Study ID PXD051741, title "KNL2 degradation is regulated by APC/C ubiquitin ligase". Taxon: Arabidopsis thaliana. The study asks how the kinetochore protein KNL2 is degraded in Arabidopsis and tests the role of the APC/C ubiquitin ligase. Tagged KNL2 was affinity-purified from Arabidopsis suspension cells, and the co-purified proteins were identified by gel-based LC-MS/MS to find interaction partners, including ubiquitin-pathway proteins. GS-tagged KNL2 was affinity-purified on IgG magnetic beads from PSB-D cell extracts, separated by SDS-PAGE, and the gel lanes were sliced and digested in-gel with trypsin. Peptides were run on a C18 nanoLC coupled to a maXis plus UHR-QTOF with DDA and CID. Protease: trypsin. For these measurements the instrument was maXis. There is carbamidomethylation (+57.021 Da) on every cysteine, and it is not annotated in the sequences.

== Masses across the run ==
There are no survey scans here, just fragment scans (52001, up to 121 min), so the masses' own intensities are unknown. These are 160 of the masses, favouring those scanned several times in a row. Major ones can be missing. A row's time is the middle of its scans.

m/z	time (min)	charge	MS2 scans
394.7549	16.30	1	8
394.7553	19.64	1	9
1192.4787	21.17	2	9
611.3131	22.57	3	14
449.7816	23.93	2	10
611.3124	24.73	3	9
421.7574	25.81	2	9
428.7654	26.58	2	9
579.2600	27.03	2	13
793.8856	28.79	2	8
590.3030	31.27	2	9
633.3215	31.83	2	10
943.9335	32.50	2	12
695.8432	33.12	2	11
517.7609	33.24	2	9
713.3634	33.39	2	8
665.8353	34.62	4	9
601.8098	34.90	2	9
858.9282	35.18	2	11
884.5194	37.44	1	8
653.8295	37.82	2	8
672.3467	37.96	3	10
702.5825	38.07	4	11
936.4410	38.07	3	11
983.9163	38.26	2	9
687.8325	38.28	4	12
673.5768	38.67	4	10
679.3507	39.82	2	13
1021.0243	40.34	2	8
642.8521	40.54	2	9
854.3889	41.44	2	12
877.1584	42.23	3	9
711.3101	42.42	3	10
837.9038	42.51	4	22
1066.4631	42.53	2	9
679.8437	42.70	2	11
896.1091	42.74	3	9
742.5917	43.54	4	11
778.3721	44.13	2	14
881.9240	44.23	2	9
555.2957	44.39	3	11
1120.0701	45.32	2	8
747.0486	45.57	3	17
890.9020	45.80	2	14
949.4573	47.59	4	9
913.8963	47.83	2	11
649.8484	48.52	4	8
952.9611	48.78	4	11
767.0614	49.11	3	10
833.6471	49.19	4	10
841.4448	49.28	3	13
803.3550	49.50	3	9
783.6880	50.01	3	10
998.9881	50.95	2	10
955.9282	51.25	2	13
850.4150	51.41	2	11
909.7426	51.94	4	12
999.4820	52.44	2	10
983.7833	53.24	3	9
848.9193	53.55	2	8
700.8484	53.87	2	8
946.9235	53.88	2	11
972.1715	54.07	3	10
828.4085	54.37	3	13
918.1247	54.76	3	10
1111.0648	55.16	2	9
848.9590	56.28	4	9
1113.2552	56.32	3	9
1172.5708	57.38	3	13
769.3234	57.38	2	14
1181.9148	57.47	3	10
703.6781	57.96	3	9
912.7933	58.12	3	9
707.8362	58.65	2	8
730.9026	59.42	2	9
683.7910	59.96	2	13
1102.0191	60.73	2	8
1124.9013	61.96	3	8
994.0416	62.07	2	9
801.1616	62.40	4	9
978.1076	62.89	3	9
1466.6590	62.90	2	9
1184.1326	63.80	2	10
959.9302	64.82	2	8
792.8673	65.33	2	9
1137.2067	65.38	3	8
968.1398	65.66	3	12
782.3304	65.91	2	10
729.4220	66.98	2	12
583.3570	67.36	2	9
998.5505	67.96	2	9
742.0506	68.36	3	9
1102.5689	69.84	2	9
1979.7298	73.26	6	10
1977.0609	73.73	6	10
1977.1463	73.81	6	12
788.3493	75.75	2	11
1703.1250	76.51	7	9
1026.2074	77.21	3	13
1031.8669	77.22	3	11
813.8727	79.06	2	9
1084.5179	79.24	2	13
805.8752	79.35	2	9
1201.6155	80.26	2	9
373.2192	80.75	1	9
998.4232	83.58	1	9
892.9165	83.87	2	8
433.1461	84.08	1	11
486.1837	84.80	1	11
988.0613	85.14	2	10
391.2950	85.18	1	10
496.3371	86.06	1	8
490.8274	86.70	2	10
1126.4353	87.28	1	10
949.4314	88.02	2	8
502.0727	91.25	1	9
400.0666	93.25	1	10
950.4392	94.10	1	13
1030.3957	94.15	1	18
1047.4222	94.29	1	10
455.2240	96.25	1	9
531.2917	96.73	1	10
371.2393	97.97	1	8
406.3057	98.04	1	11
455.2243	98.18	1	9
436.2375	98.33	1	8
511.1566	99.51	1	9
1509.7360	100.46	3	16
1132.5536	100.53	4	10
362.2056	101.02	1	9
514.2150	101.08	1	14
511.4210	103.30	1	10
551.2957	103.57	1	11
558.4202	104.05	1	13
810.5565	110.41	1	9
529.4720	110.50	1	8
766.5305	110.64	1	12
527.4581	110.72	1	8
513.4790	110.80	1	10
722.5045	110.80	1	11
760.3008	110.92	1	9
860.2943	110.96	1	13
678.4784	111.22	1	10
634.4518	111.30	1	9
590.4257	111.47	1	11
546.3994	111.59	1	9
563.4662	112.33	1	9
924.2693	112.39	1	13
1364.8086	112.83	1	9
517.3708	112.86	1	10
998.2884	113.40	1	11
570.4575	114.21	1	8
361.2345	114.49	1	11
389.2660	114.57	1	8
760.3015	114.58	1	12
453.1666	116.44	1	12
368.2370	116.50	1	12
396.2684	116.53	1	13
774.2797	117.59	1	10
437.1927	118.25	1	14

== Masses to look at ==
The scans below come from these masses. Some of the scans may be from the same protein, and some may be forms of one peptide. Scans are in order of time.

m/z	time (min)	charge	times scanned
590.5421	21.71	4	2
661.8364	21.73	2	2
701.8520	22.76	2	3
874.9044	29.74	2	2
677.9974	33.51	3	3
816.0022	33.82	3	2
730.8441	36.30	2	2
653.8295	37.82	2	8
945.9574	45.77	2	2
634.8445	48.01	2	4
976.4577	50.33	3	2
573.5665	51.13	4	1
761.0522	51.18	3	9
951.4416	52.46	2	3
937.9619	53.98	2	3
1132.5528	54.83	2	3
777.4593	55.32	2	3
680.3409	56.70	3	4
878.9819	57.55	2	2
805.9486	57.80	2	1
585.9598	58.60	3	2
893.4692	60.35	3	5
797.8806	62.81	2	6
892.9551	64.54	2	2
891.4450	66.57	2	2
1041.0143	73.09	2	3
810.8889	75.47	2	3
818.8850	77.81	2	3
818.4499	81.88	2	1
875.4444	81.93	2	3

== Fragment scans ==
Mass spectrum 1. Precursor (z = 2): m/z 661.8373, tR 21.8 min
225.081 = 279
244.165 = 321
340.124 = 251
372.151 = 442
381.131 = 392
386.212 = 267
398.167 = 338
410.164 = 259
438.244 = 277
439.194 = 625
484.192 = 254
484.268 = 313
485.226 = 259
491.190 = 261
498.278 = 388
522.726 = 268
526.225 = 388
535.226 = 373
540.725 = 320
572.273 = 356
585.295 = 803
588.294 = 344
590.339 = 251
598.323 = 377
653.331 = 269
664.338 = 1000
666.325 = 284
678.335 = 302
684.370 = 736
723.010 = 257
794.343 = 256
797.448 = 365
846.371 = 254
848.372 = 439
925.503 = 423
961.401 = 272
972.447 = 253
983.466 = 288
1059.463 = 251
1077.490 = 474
Best hit: (+26.02)-QDQQLVSHDVK
Probability correct: 0.90
Annotated peaks:
340.124: internal-SHD
372.151: internal-DQQ
398.167: b3
439.194: internal-VSHD
526.225: b4
585.295: y5
653.331: precursor-NH3++
684.370: y6
797.448: y7
925.503: y8
1077.490: b9

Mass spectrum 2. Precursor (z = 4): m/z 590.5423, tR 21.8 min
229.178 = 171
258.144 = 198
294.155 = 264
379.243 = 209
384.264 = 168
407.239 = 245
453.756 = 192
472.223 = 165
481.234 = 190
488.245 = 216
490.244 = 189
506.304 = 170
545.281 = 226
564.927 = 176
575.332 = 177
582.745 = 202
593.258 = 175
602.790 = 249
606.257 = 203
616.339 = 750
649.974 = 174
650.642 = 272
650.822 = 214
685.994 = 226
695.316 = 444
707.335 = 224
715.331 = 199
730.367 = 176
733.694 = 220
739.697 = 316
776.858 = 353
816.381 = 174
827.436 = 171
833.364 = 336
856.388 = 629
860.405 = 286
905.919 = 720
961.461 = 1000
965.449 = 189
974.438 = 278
Best hit: AALGVHVSAYGEDKTEDSRPEK
Probability correct: 0.90
Annotated peaks:
258.144: y2-H2O
294.155: internal-GVH
407.239: internal-LGVH
472.223: y8-H2O++
481.234: y8++
545.281: y9++
602.790: y10++
616.339: y5
649.974: y17+++
739.697: y20+++
856.388: y15++
860.405: y7
905.919: y16++
961.461: y8
965.449: y17-H2O++
974.438: y17++

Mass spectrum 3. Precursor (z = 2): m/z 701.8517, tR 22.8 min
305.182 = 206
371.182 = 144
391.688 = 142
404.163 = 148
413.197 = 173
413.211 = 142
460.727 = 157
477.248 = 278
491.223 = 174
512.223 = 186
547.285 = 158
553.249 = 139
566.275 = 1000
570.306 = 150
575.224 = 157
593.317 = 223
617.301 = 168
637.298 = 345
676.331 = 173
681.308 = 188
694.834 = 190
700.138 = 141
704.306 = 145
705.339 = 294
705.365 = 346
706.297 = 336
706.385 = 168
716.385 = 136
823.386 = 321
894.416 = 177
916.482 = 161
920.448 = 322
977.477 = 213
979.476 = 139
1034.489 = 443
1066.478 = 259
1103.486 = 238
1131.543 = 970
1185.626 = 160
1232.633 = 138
Best hit: ATVPGGPSVACSTAK
Probability correct: 0.90
Annotated peaks:
460.727: y9++
566.275: y12++
637.298: y6
920.448: y9
977.477: y10
1034.489: y11
1131.543: y12

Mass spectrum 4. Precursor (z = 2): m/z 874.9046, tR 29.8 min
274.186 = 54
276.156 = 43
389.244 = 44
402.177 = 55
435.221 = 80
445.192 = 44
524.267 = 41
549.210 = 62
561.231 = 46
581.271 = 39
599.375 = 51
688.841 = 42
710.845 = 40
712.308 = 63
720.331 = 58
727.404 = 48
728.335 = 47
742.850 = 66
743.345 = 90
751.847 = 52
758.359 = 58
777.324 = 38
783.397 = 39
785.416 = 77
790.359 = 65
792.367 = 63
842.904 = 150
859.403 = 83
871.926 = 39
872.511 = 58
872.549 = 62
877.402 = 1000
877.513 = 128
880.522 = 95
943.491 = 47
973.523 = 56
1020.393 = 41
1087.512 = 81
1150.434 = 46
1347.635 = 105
Best hit: TYHM(+15.99)IDEDEPILEK
Probability correct: 0.99
Annotated peaks:
276.156: y2
389.244: y3
402.177: b3
549.210: b4
599.375: y5
728.335: b12-H2O++
742.850: y12++
743.345: y12++ isotope
777.324: b6
842.904: precursor-CH4SO++
1087.512: y9
1150.434: b9
1347.635: y11

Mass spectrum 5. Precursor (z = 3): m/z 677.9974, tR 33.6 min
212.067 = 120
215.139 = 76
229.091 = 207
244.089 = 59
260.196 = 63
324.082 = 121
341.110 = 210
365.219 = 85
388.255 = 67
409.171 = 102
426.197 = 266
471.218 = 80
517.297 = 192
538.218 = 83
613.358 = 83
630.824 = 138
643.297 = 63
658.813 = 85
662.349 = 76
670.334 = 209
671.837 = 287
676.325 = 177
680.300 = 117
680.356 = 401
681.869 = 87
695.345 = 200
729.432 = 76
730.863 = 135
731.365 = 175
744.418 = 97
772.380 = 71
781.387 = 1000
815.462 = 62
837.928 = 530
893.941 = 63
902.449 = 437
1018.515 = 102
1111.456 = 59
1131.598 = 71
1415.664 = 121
Best hit: NNEITAEEITERDEGALK
Probability correct: 0.99
Annotated peaks:
212.067: b2-NH3
215.139: internal-IT
229.091: b2
260.196: y2
341.110: b3-NH3
388.255: y4
471.218: b4
517.297: y5
630.824: y11++
643.297: b6
695.345: y12++
730.863: y13++
731.365: y13++ isotope
772.380: y14-H2O++
781.387: y14++
837.928: y15++
893.941: y16-NH3++
902.449: y16++
1018.515: y9
1131.598: y10

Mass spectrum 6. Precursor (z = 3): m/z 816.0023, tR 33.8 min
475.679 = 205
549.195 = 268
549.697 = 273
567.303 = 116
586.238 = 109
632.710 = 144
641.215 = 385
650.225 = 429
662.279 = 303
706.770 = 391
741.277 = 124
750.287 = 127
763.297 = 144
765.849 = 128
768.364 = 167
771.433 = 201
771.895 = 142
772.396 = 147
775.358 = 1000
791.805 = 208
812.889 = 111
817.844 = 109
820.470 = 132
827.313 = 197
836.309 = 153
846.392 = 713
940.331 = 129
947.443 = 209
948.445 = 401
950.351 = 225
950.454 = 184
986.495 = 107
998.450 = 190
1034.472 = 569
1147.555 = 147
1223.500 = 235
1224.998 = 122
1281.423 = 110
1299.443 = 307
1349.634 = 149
Best hit: (+42.01)-SNDKDSM(+15.99)NM(+15.99)SDLSTALNEEDR
Probability correct: 0.90
Annotated peaks:
475.679: b8++
549.195: b9++
549.697: b9++ isotope
641.215: b11-H2O++
650.225: b11++
662.279: y5
706.770: b12++
741.277: b13-H2O++
750.287: b13++
775.358: y6
791.805: b14-H2O++
827.313: b15-H2O++
836.309: b7
846.392: y7
947.443: y8
950.351: b8
1034.472: y9
1147.555: y10
1223.500: precursor++
1281.423: b11-H2O
1299.443: b11

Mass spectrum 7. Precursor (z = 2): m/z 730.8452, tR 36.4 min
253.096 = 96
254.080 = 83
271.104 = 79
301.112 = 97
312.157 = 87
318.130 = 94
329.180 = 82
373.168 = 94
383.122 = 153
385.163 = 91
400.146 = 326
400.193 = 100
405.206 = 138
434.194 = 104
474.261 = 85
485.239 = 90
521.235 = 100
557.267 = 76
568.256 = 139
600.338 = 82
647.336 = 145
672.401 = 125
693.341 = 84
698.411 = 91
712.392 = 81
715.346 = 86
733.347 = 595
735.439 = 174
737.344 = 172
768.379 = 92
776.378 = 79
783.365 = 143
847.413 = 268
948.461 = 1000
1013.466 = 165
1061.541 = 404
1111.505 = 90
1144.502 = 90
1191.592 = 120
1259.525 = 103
Best hit: (+42.01)-NNEITAEEITER
Probability correct: 0.75
Annotated peaks:
253.096: b2-H2O
254.080: b2-NH3
271.104: b2
383.122: b3-NH3
400.146: b3
405.206: y3
647.336: y5
776.378: y6
847.413: y7
948.461: y8
1061.541: y9

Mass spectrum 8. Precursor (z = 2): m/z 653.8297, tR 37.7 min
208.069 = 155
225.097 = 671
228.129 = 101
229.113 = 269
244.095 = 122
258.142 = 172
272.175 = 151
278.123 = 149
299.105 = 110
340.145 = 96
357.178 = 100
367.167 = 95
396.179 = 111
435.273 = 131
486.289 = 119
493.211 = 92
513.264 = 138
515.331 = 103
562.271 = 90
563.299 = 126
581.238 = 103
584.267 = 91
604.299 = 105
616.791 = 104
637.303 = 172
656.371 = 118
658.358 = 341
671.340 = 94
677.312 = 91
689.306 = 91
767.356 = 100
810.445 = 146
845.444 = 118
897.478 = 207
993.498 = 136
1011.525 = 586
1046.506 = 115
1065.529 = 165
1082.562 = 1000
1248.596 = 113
Best hit: SHANSFVEFLR
Probability correct: 0.99
Annotated peaks:
225.097: b2
278.123: b3-H2O
435.273: y3
810.445: y6
897.478: y7
993.498: y8-H2O
1011.525: y8
1065.529: y9-NH3
1082.562: y9

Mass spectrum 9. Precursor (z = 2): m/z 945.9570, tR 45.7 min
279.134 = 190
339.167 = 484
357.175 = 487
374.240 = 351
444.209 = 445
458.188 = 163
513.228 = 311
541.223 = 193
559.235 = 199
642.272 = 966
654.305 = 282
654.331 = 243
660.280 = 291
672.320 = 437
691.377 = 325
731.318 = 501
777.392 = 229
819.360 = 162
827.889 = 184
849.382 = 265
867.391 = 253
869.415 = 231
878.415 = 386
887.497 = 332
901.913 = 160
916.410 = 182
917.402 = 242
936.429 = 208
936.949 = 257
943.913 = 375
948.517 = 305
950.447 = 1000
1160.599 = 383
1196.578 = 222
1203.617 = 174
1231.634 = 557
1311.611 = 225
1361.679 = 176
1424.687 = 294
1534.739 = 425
Best hit: (+42.01)-AATASSEASEGPVM(+15.99)GLINK
Probability correct: 0.90
Annotated peaks:
339.167: b4-H2O
357.175: b4
374.240: y3
444.209: b5
513.228: b6-H2O
642.272: b7-H2O
660.280: b7
672.320: y13-NH3++
691.377: y6
731.318: b8
887.497: y8
936.949: precursor-H2O++
1160.599: y11
1231.634: y12
1534.739: y15

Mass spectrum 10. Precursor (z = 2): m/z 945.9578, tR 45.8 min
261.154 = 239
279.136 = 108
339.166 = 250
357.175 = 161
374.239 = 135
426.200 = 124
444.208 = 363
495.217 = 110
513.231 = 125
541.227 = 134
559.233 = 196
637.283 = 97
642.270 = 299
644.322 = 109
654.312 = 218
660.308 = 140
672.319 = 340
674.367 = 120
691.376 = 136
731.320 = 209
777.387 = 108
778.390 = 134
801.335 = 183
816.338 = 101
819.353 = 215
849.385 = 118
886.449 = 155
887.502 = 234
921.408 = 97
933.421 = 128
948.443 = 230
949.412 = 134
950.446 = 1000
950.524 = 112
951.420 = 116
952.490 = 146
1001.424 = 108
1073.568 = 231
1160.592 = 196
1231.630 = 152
The same precursor as scan 9 and at about the same time. Recurring here: scan 9's b4, b5, b8, y3, y6, y8, y11 and y12.
Best hit: (+42.01)-AATASSEASEGPVM(+15.99)GLINK
Probability correct: 0.99
Annotated peaks:
261.154: y2
339.166: b4-H2O
357.175: b4
374.239: y3
426.200: b5-H2O
444.208: b5
513.231: b6-H2O
642.270: b7-H2O
672.319: y13-NH3++
691.376: y6
731.320: b8
887.502: y8
1073.568: y10
1160.592: y11
1231.630: y12

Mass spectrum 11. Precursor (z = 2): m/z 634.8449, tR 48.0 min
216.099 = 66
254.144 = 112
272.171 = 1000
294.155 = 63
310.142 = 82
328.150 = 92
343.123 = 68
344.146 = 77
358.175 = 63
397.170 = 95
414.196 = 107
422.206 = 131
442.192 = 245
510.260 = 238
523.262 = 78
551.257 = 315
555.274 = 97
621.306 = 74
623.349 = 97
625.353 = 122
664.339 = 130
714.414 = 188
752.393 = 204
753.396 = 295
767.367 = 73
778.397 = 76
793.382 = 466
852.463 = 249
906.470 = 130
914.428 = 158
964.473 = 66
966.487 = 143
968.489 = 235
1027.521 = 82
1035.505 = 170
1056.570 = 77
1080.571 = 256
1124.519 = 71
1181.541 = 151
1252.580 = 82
Best hit: (+26.02)-VSDNITLLDPR
Probability correct: 0.85
Annotated peaks:
272.171: y2
310.142: b3-H2O
328.150: b3
414.196: a4
442.192: b4
555.274: b5
714.414: y6
1056.570: y9

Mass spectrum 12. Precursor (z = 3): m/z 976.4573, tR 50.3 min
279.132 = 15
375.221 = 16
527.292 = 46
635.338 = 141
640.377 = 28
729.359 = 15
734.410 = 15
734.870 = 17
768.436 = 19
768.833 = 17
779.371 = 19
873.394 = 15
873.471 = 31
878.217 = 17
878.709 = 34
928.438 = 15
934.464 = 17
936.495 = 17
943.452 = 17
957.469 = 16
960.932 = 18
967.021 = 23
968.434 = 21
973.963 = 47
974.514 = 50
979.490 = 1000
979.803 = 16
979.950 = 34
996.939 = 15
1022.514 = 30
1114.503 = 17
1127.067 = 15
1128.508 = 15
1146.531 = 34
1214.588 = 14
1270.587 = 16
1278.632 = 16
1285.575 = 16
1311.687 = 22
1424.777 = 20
Best hit: GASGSATSSTVSEIDEGIQQSSNVPYIDK
Probability correct: 0.60
Annotated peaks:
375.221: y3
635.338: y5
734.410: y6
1022.514: y9
1278.632: y11
Another precursor seems to contribute: NSVGLTQQEILQLPTGPR (2+, m/z 976.03): y5 527.292, y6 640.377, y7 768.436, b9 957.469, b12 1311.687, b13 1424.777

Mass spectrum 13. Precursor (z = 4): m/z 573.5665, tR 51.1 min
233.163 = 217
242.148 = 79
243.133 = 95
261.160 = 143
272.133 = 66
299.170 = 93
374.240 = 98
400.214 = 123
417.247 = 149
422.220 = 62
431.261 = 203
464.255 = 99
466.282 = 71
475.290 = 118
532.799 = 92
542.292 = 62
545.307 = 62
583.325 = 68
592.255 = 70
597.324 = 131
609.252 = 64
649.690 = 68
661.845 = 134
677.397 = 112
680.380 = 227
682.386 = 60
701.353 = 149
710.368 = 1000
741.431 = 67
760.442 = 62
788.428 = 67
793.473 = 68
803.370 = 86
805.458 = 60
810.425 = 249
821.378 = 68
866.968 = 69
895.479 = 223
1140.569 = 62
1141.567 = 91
Best hit: FILQGISLPEEDRLPASLHR
Probability correct: 0.99
Annotated peaks:
233.163: a2
242.148: internal-LQ
261.160: b2
272.133: internal-DR
299.170: internal-LQG
374.240: b3
466.282: y8-H2O++
475.290: y8++
532.799: y9++
542.292: b5-NH3
583.325: y5
597.324: y10++
661.845: y11++
680.380: y6
701.353: y12-H2O++
710.368: y12++
741.431: b7-H2O
793.473: y7
810.425: y14++
866.968: y15++
895.479: y16++

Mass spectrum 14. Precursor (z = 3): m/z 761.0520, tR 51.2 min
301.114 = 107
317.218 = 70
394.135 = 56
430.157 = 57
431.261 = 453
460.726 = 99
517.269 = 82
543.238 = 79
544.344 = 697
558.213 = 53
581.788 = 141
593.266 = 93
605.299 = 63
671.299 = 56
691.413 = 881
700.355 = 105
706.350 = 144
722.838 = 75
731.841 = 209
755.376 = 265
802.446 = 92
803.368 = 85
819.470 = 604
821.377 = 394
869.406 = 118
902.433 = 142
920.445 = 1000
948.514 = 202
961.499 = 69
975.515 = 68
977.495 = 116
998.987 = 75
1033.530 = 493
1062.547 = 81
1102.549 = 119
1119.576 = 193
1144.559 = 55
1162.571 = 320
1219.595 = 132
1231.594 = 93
Best hit: no peptide assigned

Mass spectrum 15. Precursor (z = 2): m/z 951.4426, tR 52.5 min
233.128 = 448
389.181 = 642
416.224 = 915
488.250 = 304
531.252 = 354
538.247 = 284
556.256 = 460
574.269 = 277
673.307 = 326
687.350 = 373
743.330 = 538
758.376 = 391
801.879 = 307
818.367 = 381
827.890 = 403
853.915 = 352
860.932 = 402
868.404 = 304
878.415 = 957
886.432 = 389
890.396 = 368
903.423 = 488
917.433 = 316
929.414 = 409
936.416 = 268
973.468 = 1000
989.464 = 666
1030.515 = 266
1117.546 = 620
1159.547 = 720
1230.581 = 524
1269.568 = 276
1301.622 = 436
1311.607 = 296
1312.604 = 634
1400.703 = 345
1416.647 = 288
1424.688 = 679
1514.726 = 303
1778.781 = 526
Best hit: AVEWDAAWSQNLDPSGR
Probability correct: 0.99
Annotated peaks:
416.224: y4
531.252: y5
743.330: b7
758.376: y7
886.432: y8
929.414: b8
973.468: y9
1159.547: y10
1230.581: y11
1301.622: y12
1416.647: y13

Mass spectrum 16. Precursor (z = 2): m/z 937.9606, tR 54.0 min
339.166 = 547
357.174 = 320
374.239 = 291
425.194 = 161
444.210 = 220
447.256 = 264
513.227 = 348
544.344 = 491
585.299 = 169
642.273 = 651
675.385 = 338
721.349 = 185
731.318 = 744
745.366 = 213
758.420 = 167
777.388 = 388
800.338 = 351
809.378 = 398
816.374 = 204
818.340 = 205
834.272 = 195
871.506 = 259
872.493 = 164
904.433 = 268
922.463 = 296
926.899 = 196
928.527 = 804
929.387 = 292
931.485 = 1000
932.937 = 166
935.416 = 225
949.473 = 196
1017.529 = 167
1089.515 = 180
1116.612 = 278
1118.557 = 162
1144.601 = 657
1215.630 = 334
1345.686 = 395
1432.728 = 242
Relative to scan 9, the neutral mass is about 15.99 Da lighter. The peaks in common include that scan's b4, b5, b8 and y3. Shifted by that mass: that scan's y6 to 675.385, y8 to 871.506, y11 to 1144.601, y12 to 1215.630.
Best hit: (+42.01)-AATASSEASEGPVMGLINK
Probability correct: 0.99
Annotated peaks:
339.166: b4-H2O
357.174: b4
374.239: y3
444.210: b5
513.227: b6-H2O
544.344: y5
642.273: b7-H2O
675.385: y6
731.318: b8
800.338: b9-H2O
871.506: y8
928.527: y9
929.387: b10-H2O
1144.601: y11
1215.630: y12

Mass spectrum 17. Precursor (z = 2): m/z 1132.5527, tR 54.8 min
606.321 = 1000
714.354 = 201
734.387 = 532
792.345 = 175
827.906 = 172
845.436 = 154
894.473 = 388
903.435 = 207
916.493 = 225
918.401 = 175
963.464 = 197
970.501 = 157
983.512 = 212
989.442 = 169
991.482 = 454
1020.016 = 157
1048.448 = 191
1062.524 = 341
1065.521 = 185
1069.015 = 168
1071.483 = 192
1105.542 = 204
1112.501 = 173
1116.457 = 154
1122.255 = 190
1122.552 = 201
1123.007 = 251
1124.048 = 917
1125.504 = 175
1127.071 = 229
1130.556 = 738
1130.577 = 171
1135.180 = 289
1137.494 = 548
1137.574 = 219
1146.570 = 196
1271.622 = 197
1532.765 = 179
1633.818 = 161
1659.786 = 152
Best hit: TSNSQLTLEDIADAAQPSGAFK
Probability correct: 0.90
Annotated peaks:
606.321: y6
714.354: b7-H2O
734.387: y7
845.436: b8
991.482: y10
1062.524: y11
1071.483: b10-H2O
1124.048: precursor-NH3++
1532.765: y15
1633.818: y16

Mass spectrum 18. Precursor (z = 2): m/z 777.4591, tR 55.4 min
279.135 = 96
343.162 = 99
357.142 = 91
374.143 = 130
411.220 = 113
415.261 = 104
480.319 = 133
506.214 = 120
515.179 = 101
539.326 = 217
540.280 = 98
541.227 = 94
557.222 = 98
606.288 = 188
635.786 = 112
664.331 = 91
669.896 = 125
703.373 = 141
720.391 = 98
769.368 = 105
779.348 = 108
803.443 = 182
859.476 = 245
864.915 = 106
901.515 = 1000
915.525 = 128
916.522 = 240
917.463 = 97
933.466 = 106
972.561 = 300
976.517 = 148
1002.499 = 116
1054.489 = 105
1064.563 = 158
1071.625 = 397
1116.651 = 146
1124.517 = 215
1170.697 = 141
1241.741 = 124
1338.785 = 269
Best hit: SKPAVVILIDELEK
Probability correct: 0.90
Annotated peaks:
480.319: internal-PAVVI
669.896: y12++
859.476: y7
972.561: y8
1071.625: y9
1170.697: y10
1241.741: y11
1338.785: y12

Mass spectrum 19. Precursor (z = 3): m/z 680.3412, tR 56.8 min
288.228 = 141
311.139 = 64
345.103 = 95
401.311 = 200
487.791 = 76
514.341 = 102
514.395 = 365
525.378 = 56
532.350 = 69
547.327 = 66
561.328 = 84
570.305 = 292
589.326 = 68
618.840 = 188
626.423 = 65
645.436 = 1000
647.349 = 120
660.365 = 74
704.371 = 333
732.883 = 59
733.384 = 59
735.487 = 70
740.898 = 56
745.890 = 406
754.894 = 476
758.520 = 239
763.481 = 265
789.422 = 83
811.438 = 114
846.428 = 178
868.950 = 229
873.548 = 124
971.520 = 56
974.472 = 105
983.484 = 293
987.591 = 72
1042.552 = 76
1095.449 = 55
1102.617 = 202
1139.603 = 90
Best hit: YFVFDVEPPVGEATVGGQK
Probability correct: 0.90
Annotated peaks:
311.139: b2
570.305: y12++
589.326: y6
660.365: y7
846.428: y9
1042.552: y11
1139.603: y12

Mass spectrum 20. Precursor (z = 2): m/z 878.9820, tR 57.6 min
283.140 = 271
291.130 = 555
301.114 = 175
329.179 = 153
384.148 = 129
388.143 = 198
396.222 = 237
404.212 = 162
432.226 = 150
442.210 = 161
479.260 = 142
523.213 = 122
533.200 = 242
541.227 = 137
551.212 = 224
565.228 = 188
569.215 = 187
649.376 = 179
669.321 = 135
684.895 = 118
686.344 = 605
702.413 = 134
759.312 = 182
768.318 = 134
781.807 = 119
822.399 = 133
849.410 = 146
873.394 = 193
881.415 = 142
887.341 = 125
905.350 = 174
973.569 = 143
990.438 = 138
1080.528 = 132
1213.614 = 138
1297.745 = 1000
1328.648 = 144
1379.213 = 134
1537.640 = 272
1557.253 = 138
Best hit: MGSIAPNLSAIVGSAVAAK
Probability correct: 0.60
Annotated peaks:
283.140: internal-APN
329.179: internal-GSIA
396.222: internal-IAPN
442.210: b5-H2O
649.376: y14++
684.895: y15++
702.413: y8
973.569: y11
1297.745: y14

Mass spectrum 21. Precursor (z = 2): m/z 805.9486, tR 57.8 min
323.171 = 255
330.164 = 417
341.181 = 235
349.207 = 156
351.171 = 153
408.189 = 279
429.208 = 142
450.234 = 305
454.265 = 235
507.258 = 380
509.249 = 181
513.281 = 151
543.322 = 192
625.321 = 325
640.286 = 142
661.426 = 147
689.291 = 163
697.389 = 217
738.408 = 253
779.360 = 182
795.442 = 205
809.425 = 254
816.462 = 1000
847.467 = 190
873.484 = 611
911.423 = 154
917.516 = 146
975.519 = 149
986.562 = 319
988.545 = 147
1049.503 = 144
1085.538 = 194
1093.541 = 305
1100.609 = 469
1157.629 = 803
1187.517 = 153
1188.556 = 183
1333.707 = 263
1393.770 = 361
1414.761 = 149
Best hit: (+26.02)-VASGLGNLGPLVVCTK
Probability correct: 0.85
Annotated peaks:
323.171: b4-H2O
341.181: b4
408.189: y3
454.265: b5
507.258: y4
625.321: b7
738.408: b8
795.442: b9
816.462: y7
873.484: y8
986.562: y9
988.545: b11-NH3
1100.609: y10
1157.629: y11
1414.761: y14

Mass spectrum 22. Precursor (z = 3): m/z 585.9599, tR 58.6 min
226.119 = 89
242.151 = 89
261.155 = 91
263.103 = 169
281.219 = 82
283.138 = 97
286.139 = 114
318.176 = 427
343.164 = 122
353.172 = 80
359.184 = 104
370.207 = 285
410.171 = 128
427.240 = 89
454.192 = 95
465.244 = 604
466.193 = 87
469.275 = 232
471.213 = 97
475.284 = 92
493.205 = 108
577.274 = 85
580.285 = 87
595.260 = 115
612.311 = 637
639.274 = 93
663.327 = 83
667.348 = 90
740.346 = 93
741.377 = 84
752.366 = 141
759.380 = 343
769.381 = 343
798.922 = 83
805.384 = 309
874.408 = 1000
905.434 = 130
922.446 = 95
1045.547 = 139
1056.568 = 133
Best hit: IQQVDQGIDFFFGNK
Probability correct: 0.99
Annotated peaks:
242.151: b2
261.155: y2
263.103: internal-DF
286.139: internal-GID
318.176: y3
370.207: b3
410.171: internal-DFF
465.244: y4
469.275: b4
580.285: precursor-NH3+++
612.311: y5
759.380: y6
769.381: b7
874.408: y7

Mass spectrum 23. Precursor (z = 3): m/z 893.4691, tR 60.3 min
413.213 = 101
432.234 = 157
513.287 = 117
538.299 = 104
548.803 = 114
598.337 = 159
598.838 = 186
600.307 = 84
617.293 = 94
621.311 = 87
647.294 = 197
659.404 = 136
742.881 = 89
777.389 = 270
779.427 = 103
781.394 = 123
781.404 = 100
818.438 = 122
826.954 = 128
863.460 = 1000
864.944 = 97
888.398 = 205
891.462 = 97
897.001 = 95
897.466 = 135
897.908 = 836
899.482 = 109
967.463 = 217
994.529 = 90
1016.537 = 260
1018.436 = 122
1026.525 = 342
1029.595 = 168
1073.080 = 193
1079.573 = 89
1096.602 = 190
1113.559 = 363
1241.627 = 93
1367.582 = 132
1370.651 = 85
Best hit: LTVQAEVLNGAVLEQSYPVEYTVR
Probability correct: 0.90
Annotated peaks:
432.234: y7++
538.299: y4
621.311: y10++
863.460: y7
1026.525: y8
1079.573: b11-NH3
1096.602: b11
1113.559: y9
1241.627: y10
1370.651: y11

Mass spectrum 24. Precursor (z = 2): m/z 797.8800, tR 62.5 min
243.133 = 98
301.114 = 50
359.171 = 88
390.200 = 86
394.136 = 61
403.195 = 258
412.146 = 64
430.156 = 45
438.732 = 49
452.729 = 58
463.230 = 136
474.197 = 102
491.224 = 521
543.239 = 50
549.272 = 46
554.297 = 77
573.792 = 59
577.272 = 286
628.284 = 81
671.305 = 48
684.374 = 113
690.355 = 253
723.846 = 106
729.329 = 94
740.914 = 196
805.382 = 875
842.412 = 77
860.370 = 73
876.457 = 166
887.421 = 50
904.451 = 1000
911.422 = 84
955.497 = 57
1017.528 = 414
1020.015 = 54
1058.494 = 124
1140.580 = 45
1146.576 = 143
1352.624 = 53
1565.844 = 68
Best hit: LEFFFDQNPYFK
Probability correct: 0.90
Annotated peaks:
243.133: b2
390.200: b3
554.297: y4
911.422: y7
1058.494: y8
1352.624: y10

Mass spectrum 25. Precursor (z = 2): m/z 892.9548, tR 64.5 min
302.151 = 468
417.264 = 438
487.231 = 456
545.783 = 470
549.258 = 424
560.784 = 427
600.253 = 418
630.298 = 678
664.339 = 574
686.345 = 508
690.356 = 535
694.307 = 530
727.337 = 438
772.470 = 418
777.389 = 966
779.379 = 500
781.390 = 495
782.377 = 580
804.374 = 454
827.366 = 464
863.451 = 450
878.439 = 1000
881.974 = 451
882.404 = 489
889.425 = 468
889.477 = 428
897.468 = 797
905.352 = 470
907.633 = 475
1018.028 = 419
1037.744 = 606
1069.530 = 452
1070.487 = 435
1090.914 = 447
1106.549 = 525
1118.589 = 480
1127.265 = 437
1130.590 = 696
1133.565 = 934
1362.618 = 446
Best hit: (+26.02)-FQANPDQWVASVQLR
Probability correct: 0.40
Annotated peaks:
302.151: b2
487.231: b4
772.470: y7
827.366: b7

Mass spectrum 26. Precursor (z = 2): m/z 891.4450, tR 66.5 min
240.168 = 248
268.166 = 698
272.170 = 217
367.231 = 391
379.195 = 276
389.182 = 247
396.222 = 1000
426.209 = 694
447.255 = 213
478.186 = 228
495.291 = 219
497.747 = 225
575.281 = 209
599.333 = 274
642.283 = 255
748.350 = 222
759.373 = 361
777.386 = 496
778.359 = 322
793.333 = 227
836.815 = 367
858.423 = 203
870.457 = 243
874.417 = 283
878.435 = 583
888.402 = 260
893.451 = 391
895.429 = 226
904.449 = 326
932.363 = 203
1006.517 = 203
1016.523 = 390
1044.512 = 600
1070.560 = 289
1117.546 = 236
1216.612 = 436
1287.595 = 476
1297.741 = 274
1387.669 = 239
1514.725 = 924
Best hit: (+26.02)-IQQVDQGIDFFFGNK
Probability correct: 0.35
Annotated peaks:
240.168: a2
268.166: b2
379.195: b3-NH3
396.222: b3
495.291: b4
759.373: y6
777.386: b7-H2O
1044.512: y9
1287.595: y11
1514.725: y13

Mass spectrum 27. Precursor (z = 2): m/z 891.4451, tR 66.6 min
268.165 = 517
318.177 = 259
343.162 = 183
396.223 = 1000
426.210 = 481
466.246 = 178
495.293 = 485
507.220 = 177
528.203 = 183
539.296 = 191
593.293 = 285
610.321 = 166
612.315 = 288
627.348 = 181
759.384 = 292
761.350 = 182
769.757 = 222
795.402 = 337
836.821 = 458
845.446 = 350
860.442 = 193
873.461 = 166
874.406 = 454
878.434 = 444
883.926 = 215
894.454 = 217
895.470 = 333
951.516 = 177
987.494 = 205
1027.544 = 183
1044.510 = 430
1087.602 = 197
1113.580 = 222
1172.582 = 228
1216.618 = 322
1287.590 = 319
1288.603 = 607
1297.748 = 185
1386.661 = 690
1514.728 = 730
Relative to scan 22, the neutral mass is about 26.02 Da heavier. The peaks in common include scan 22's y3, y5, y6 and y7. Moved by the same mass: that scan's b2 to 268.165, b3 to 396.223, b4 to 495.293, b7 to 795.402.
Best hit: (+26.02)-IQQVDQGIDFFFGNK
Probability correct: 0.90
Annotated peaks:
268.165: b2
318.177: y3
343.162: internal-QVD
396.223: b3
495.293: b4
593.293: b5-NH3
610.321: b5
612.315: y5
759.384: y6
795.402: b7
874.406: y7
987.494: y8
1044.510: y9
1172.582: y10
1287.590: y11
1386.661: y12
1514.728: y13

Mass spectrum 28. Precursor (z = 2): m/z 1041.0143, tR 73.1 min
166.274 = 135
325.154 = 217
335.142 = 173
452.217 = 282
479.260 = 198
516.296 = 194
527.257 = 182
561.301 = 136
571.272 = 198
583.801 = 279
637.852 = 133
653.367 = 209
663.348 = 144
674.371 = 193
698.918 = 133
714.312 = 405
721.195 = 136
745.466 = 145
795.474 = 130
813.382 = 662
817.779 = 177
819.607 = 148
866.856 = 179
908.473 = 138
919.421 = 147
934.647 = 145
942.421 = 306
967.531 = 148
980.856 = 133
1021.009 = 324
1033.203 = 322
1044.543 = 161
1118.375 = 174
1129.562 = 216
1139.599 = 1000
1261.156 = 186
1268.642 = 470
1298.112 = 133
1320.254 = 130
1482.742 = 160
Best hit: (+42.01)-YFVFDVEPPVGEATVGGQK
Probability correct: 0.40
Annotated peaks:
325.154: a2
335.142: b2-H2O
452.217: b3
561.301: y12-H2O++
714.312: b5
813.382: b6
942.421: b7
1139.599: y12
1268.642: y13
1482.742: y15

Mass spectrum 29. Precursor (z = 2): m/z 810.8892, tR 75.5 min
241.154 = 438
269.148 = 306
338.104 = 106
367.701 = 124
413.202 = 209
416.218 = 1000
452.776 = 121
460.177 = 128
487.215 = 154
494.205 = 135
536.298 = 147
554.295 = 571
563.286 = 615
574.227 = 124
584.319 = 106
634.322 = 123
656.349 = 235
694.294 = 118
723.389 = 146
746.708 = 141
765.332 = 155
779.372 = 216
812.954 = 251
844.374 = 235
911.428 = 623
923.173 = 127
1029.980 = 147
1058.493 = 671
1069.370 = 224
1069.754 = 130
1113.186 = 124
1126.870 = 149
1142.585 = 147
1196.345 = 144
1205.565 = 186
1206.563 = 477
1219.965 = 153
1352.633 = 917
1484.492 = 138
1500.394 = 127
Best hit: (+26.02)-LEFFFDQNPYFK
Probability correct: 0.40
Annotated peaks:
241.154: a2
269.148: b2
416.218: b3
554.295: y4
563.286: b4
779.372: y6-NH3
911.428: y7
1058.493: y8
1205.565: y9
1352.633: y10

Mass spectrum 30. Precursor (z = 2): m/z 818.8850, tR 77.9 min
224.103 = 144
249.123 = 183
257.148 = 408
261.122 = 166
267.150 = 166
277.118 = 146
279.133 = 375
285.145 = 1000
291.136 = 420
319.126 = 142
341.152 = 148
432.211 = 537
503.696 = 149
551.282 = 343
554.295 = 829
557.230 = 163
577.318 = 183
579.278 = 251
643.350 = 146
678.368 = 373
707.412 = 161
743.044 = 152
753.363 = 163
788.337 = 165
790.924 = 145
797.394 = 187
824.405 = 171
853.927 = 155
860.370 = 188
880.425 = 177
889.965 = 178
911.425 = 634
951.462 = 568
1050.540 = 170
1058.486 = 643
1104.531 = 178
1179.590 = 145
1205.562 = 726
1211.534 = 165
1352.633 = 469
Best hit: (+42.01)-LEFFFDQNPYFK
Probability correct: 0.40
Annotated peaks:
249.123: internal-EF-CO
257.148: a2
261.122: internal-PY
277.118: internal-EF
285.145: b2
432.211: b3
551.282: a4
554.295: y4
579.278: b4
911.425: y7
1058.486: y8
1205.562: y9
1352.633: y10

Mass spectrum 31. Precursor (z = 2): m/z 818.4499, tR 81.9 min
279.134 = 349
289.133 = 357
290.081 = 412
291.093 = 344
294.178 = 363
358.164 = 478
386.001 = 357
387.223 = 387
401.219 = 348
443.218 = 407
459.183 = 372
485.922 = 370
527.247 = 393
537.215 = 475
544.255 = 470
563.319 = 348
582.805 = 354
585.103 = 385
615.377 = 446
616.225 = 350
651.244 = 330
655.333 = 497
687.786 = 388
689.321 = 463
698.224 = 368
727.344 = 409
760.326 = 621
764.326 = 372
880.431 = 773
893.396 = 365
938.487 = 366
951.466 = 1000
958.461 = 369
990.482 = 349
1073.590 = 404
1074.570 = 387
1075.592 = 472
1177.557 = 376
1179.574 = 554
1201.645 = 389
Best hit: (-17.03)-QPLLQTLEDDIVIR
Probability correct: 0.60
Annotated peaks:
294.178: a3
563.319: b5
615.377: y5
1073.590: y9
1201.645: y10

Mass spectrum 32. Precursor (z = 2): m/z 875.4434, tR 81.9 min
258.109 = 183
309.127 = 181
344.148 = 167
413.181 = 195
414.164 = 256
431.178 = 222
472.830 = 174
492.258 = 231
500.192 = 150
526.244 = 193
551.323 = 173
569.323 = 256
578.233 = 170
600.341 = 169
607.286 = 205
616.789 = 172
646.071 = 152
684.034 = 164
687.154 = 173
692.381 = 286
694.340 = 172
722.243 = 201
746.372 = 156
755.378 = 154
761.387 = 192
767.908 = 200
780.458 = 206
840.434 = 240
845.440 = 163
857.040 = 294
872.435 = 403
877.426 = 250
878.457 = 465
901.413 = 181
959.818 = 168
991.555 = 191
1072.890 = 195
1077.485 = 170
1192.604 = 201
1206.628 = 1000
Best hit: DLDSISQLWSLMVSR
Probability correct: 0.99
Annotated peaks:
344.148: b3
431.178: b4
492.258: y4
526.244: b5-H2O
692.381: y6
761.387: y13++
872.435: b8
878.457: y7
991.555: y8
1206.628: y10

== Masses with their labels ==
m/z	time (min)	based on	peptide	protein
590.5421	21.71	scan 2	AALGVHVSAYGEDKTEDSRPEK	ASN3
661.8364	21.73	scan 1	(+26.02)-QDQQLVSHDVK	60S ribosomal export protein NMD3 (A0A7G2EB84)
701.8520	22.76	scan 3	ATVPGGPSVACSTAK	ASN3
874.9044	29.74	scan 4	TYHM(+15.99)IDEDEPILEK	NAP1;2
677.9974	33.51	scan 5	NNEITAEEITERDEGALK	NAP1;2
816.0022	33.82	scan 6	(+42.01)-SNDKDSM(+15.99)NM(+15.99)SDLSTALNEEDR	NAP1;2
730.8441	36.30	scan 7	(+42.01)-NNEITAEEITER (uncertain)	NAP1;2, if the peptide is right
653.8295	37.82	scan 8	SHANSFVEFLR	60S ribosomal export protein NMD3 (A0A7G2EB84)
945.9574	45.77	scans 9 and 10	(+42.01)-AATASSEASEGPVM(+15.99)GLINK	hypothetical protein (A0A178W3A8)
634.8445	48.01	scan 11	(+26.02)-VSDNITLLDPR	60S ribosomal export protein NMD3 (A0A7G2EB84)
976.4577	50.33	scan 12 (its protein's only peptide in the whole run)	GASGSATSSTVSEIDEGIQQSSNVPYIDK (uncertain)	Tetratricopeptide SHNi-TPR domain-containing protein (A0A654FW96), if the peptide is right (rests on one peptide)
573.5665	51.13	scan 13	FILQGISLPEEDRLPASLHR	At2g04740
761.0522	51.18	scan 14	unknown	-
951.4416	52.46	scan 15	AVEWDAAWSQNLDPSGR	ASN3
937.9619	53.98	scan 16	(+42.01)-AATASSEASEGPVMGLINK	hypothetical protein (A0A178W3A8)
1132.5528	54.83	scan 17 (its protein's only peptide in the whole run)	TSNSQLTLEDIADAAQPSGAFK	BAM5 (rests on one peptide)
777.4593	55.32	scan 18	SKPAVVILIDELEK	hypothetical protein (A0A178W3A8)
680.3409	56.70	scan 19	YFVFDVEPPVGEATVGGQK	60S ribosomal export protein NMD3 (A0A7G2EB84)
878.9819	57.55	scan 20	MGSIAPNLSAIVGSAVAAK (uncertain)	PRP31, if the peptide is right
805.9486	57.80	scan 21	(+26.02)-VASGLGNLGPLVVCTK	60S ribosomal export protein NMD3 (A0A7G2EB84)
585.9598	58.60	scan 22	IQQVDQGIDFFFGNK	60S ribosomal export protein NMD3 (A0A7G2EB84)
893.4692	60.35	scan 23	LTVQAEVLNGAVLEQSYPVEYTVR	60S ribosomal export protein NMD3 (A0A7G2EB84)
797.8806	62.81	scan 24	LEFFFDQNPYFK	NAP1;2 (or a close relative)
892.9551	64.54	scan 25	(+26.02)-FQANPDQWVASVQLR (only a guess)	60S ribosomal export protein NMD3 (A0A7G2EB84), if the peptide is right
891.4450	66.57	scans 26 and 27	(+26.02)-IQQVDQGIDFFFGNK	60S ribosomal export protein NMD3 (A0A7G2EB84)
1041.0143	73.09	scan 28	(+42.01)-YFVFDVEPPVGEATVGGQK (only a guess)	60S ribosomal export protein NMD3 (A0A7G2EB84), if the peptide is right
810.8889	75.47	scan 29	(+26.02)-LEFFFDQNPYFK (only a guess)	NAP1;2 (or a close relative), if the peptide is right
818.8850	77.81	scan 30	(+42.01)-LEFFFDQNPYFK (only a guess)	NAP1;2 (or a close relative), if the peptide is right
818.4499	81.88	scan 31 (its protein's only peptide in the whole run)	(-17.03)-QPLLQTLEDDIVIR (uncertain)	MAP65-5, if the peptide is right (rests on one peptide)
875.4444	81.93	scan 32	DLDSISQLWSLMVSR	hypothetical protein (A0A178W3A8)

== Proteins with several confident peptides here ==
- Scans 1, 8, 11, 19, 21, 22, 23 and 27: 7 peptides of 60S ribosomal export protein NMD3 (AT9943_LOCUS6298, A0A7G2EB84). These scans cover residues 238-261, 313-338, 347-357, 386-412 and 441-459 of its 637 residues. Scans 25, 26 and 28 may belong here too.
- Scans 2, 3 and 15: 3 peptides of Asparagine synthetase [glutamine-hydrolyzing] 3 (ASN3, Q9LFU1). These scans cover residues 513-566 of its 578 residues.
- Scans 4, 5, 6 and 24: 4 peptides of Nucleosome assembly protein 1;2 (NAP1;2, Q9ZUP3). These scans cover residues 2-22, 136-153, 171-182 and 189-202 of its 379 residues. 1 of the peptides could also come from a close relative. Scans 7, 29 and 30 may belong here too.
- Scans 9, 10, 16, 18 and 32: 3 peptides of hypothetical protein (At1g27090, A0A178W3A8). These scans cover residues 2-20, 55-68 and 172-186 of its 420 residues.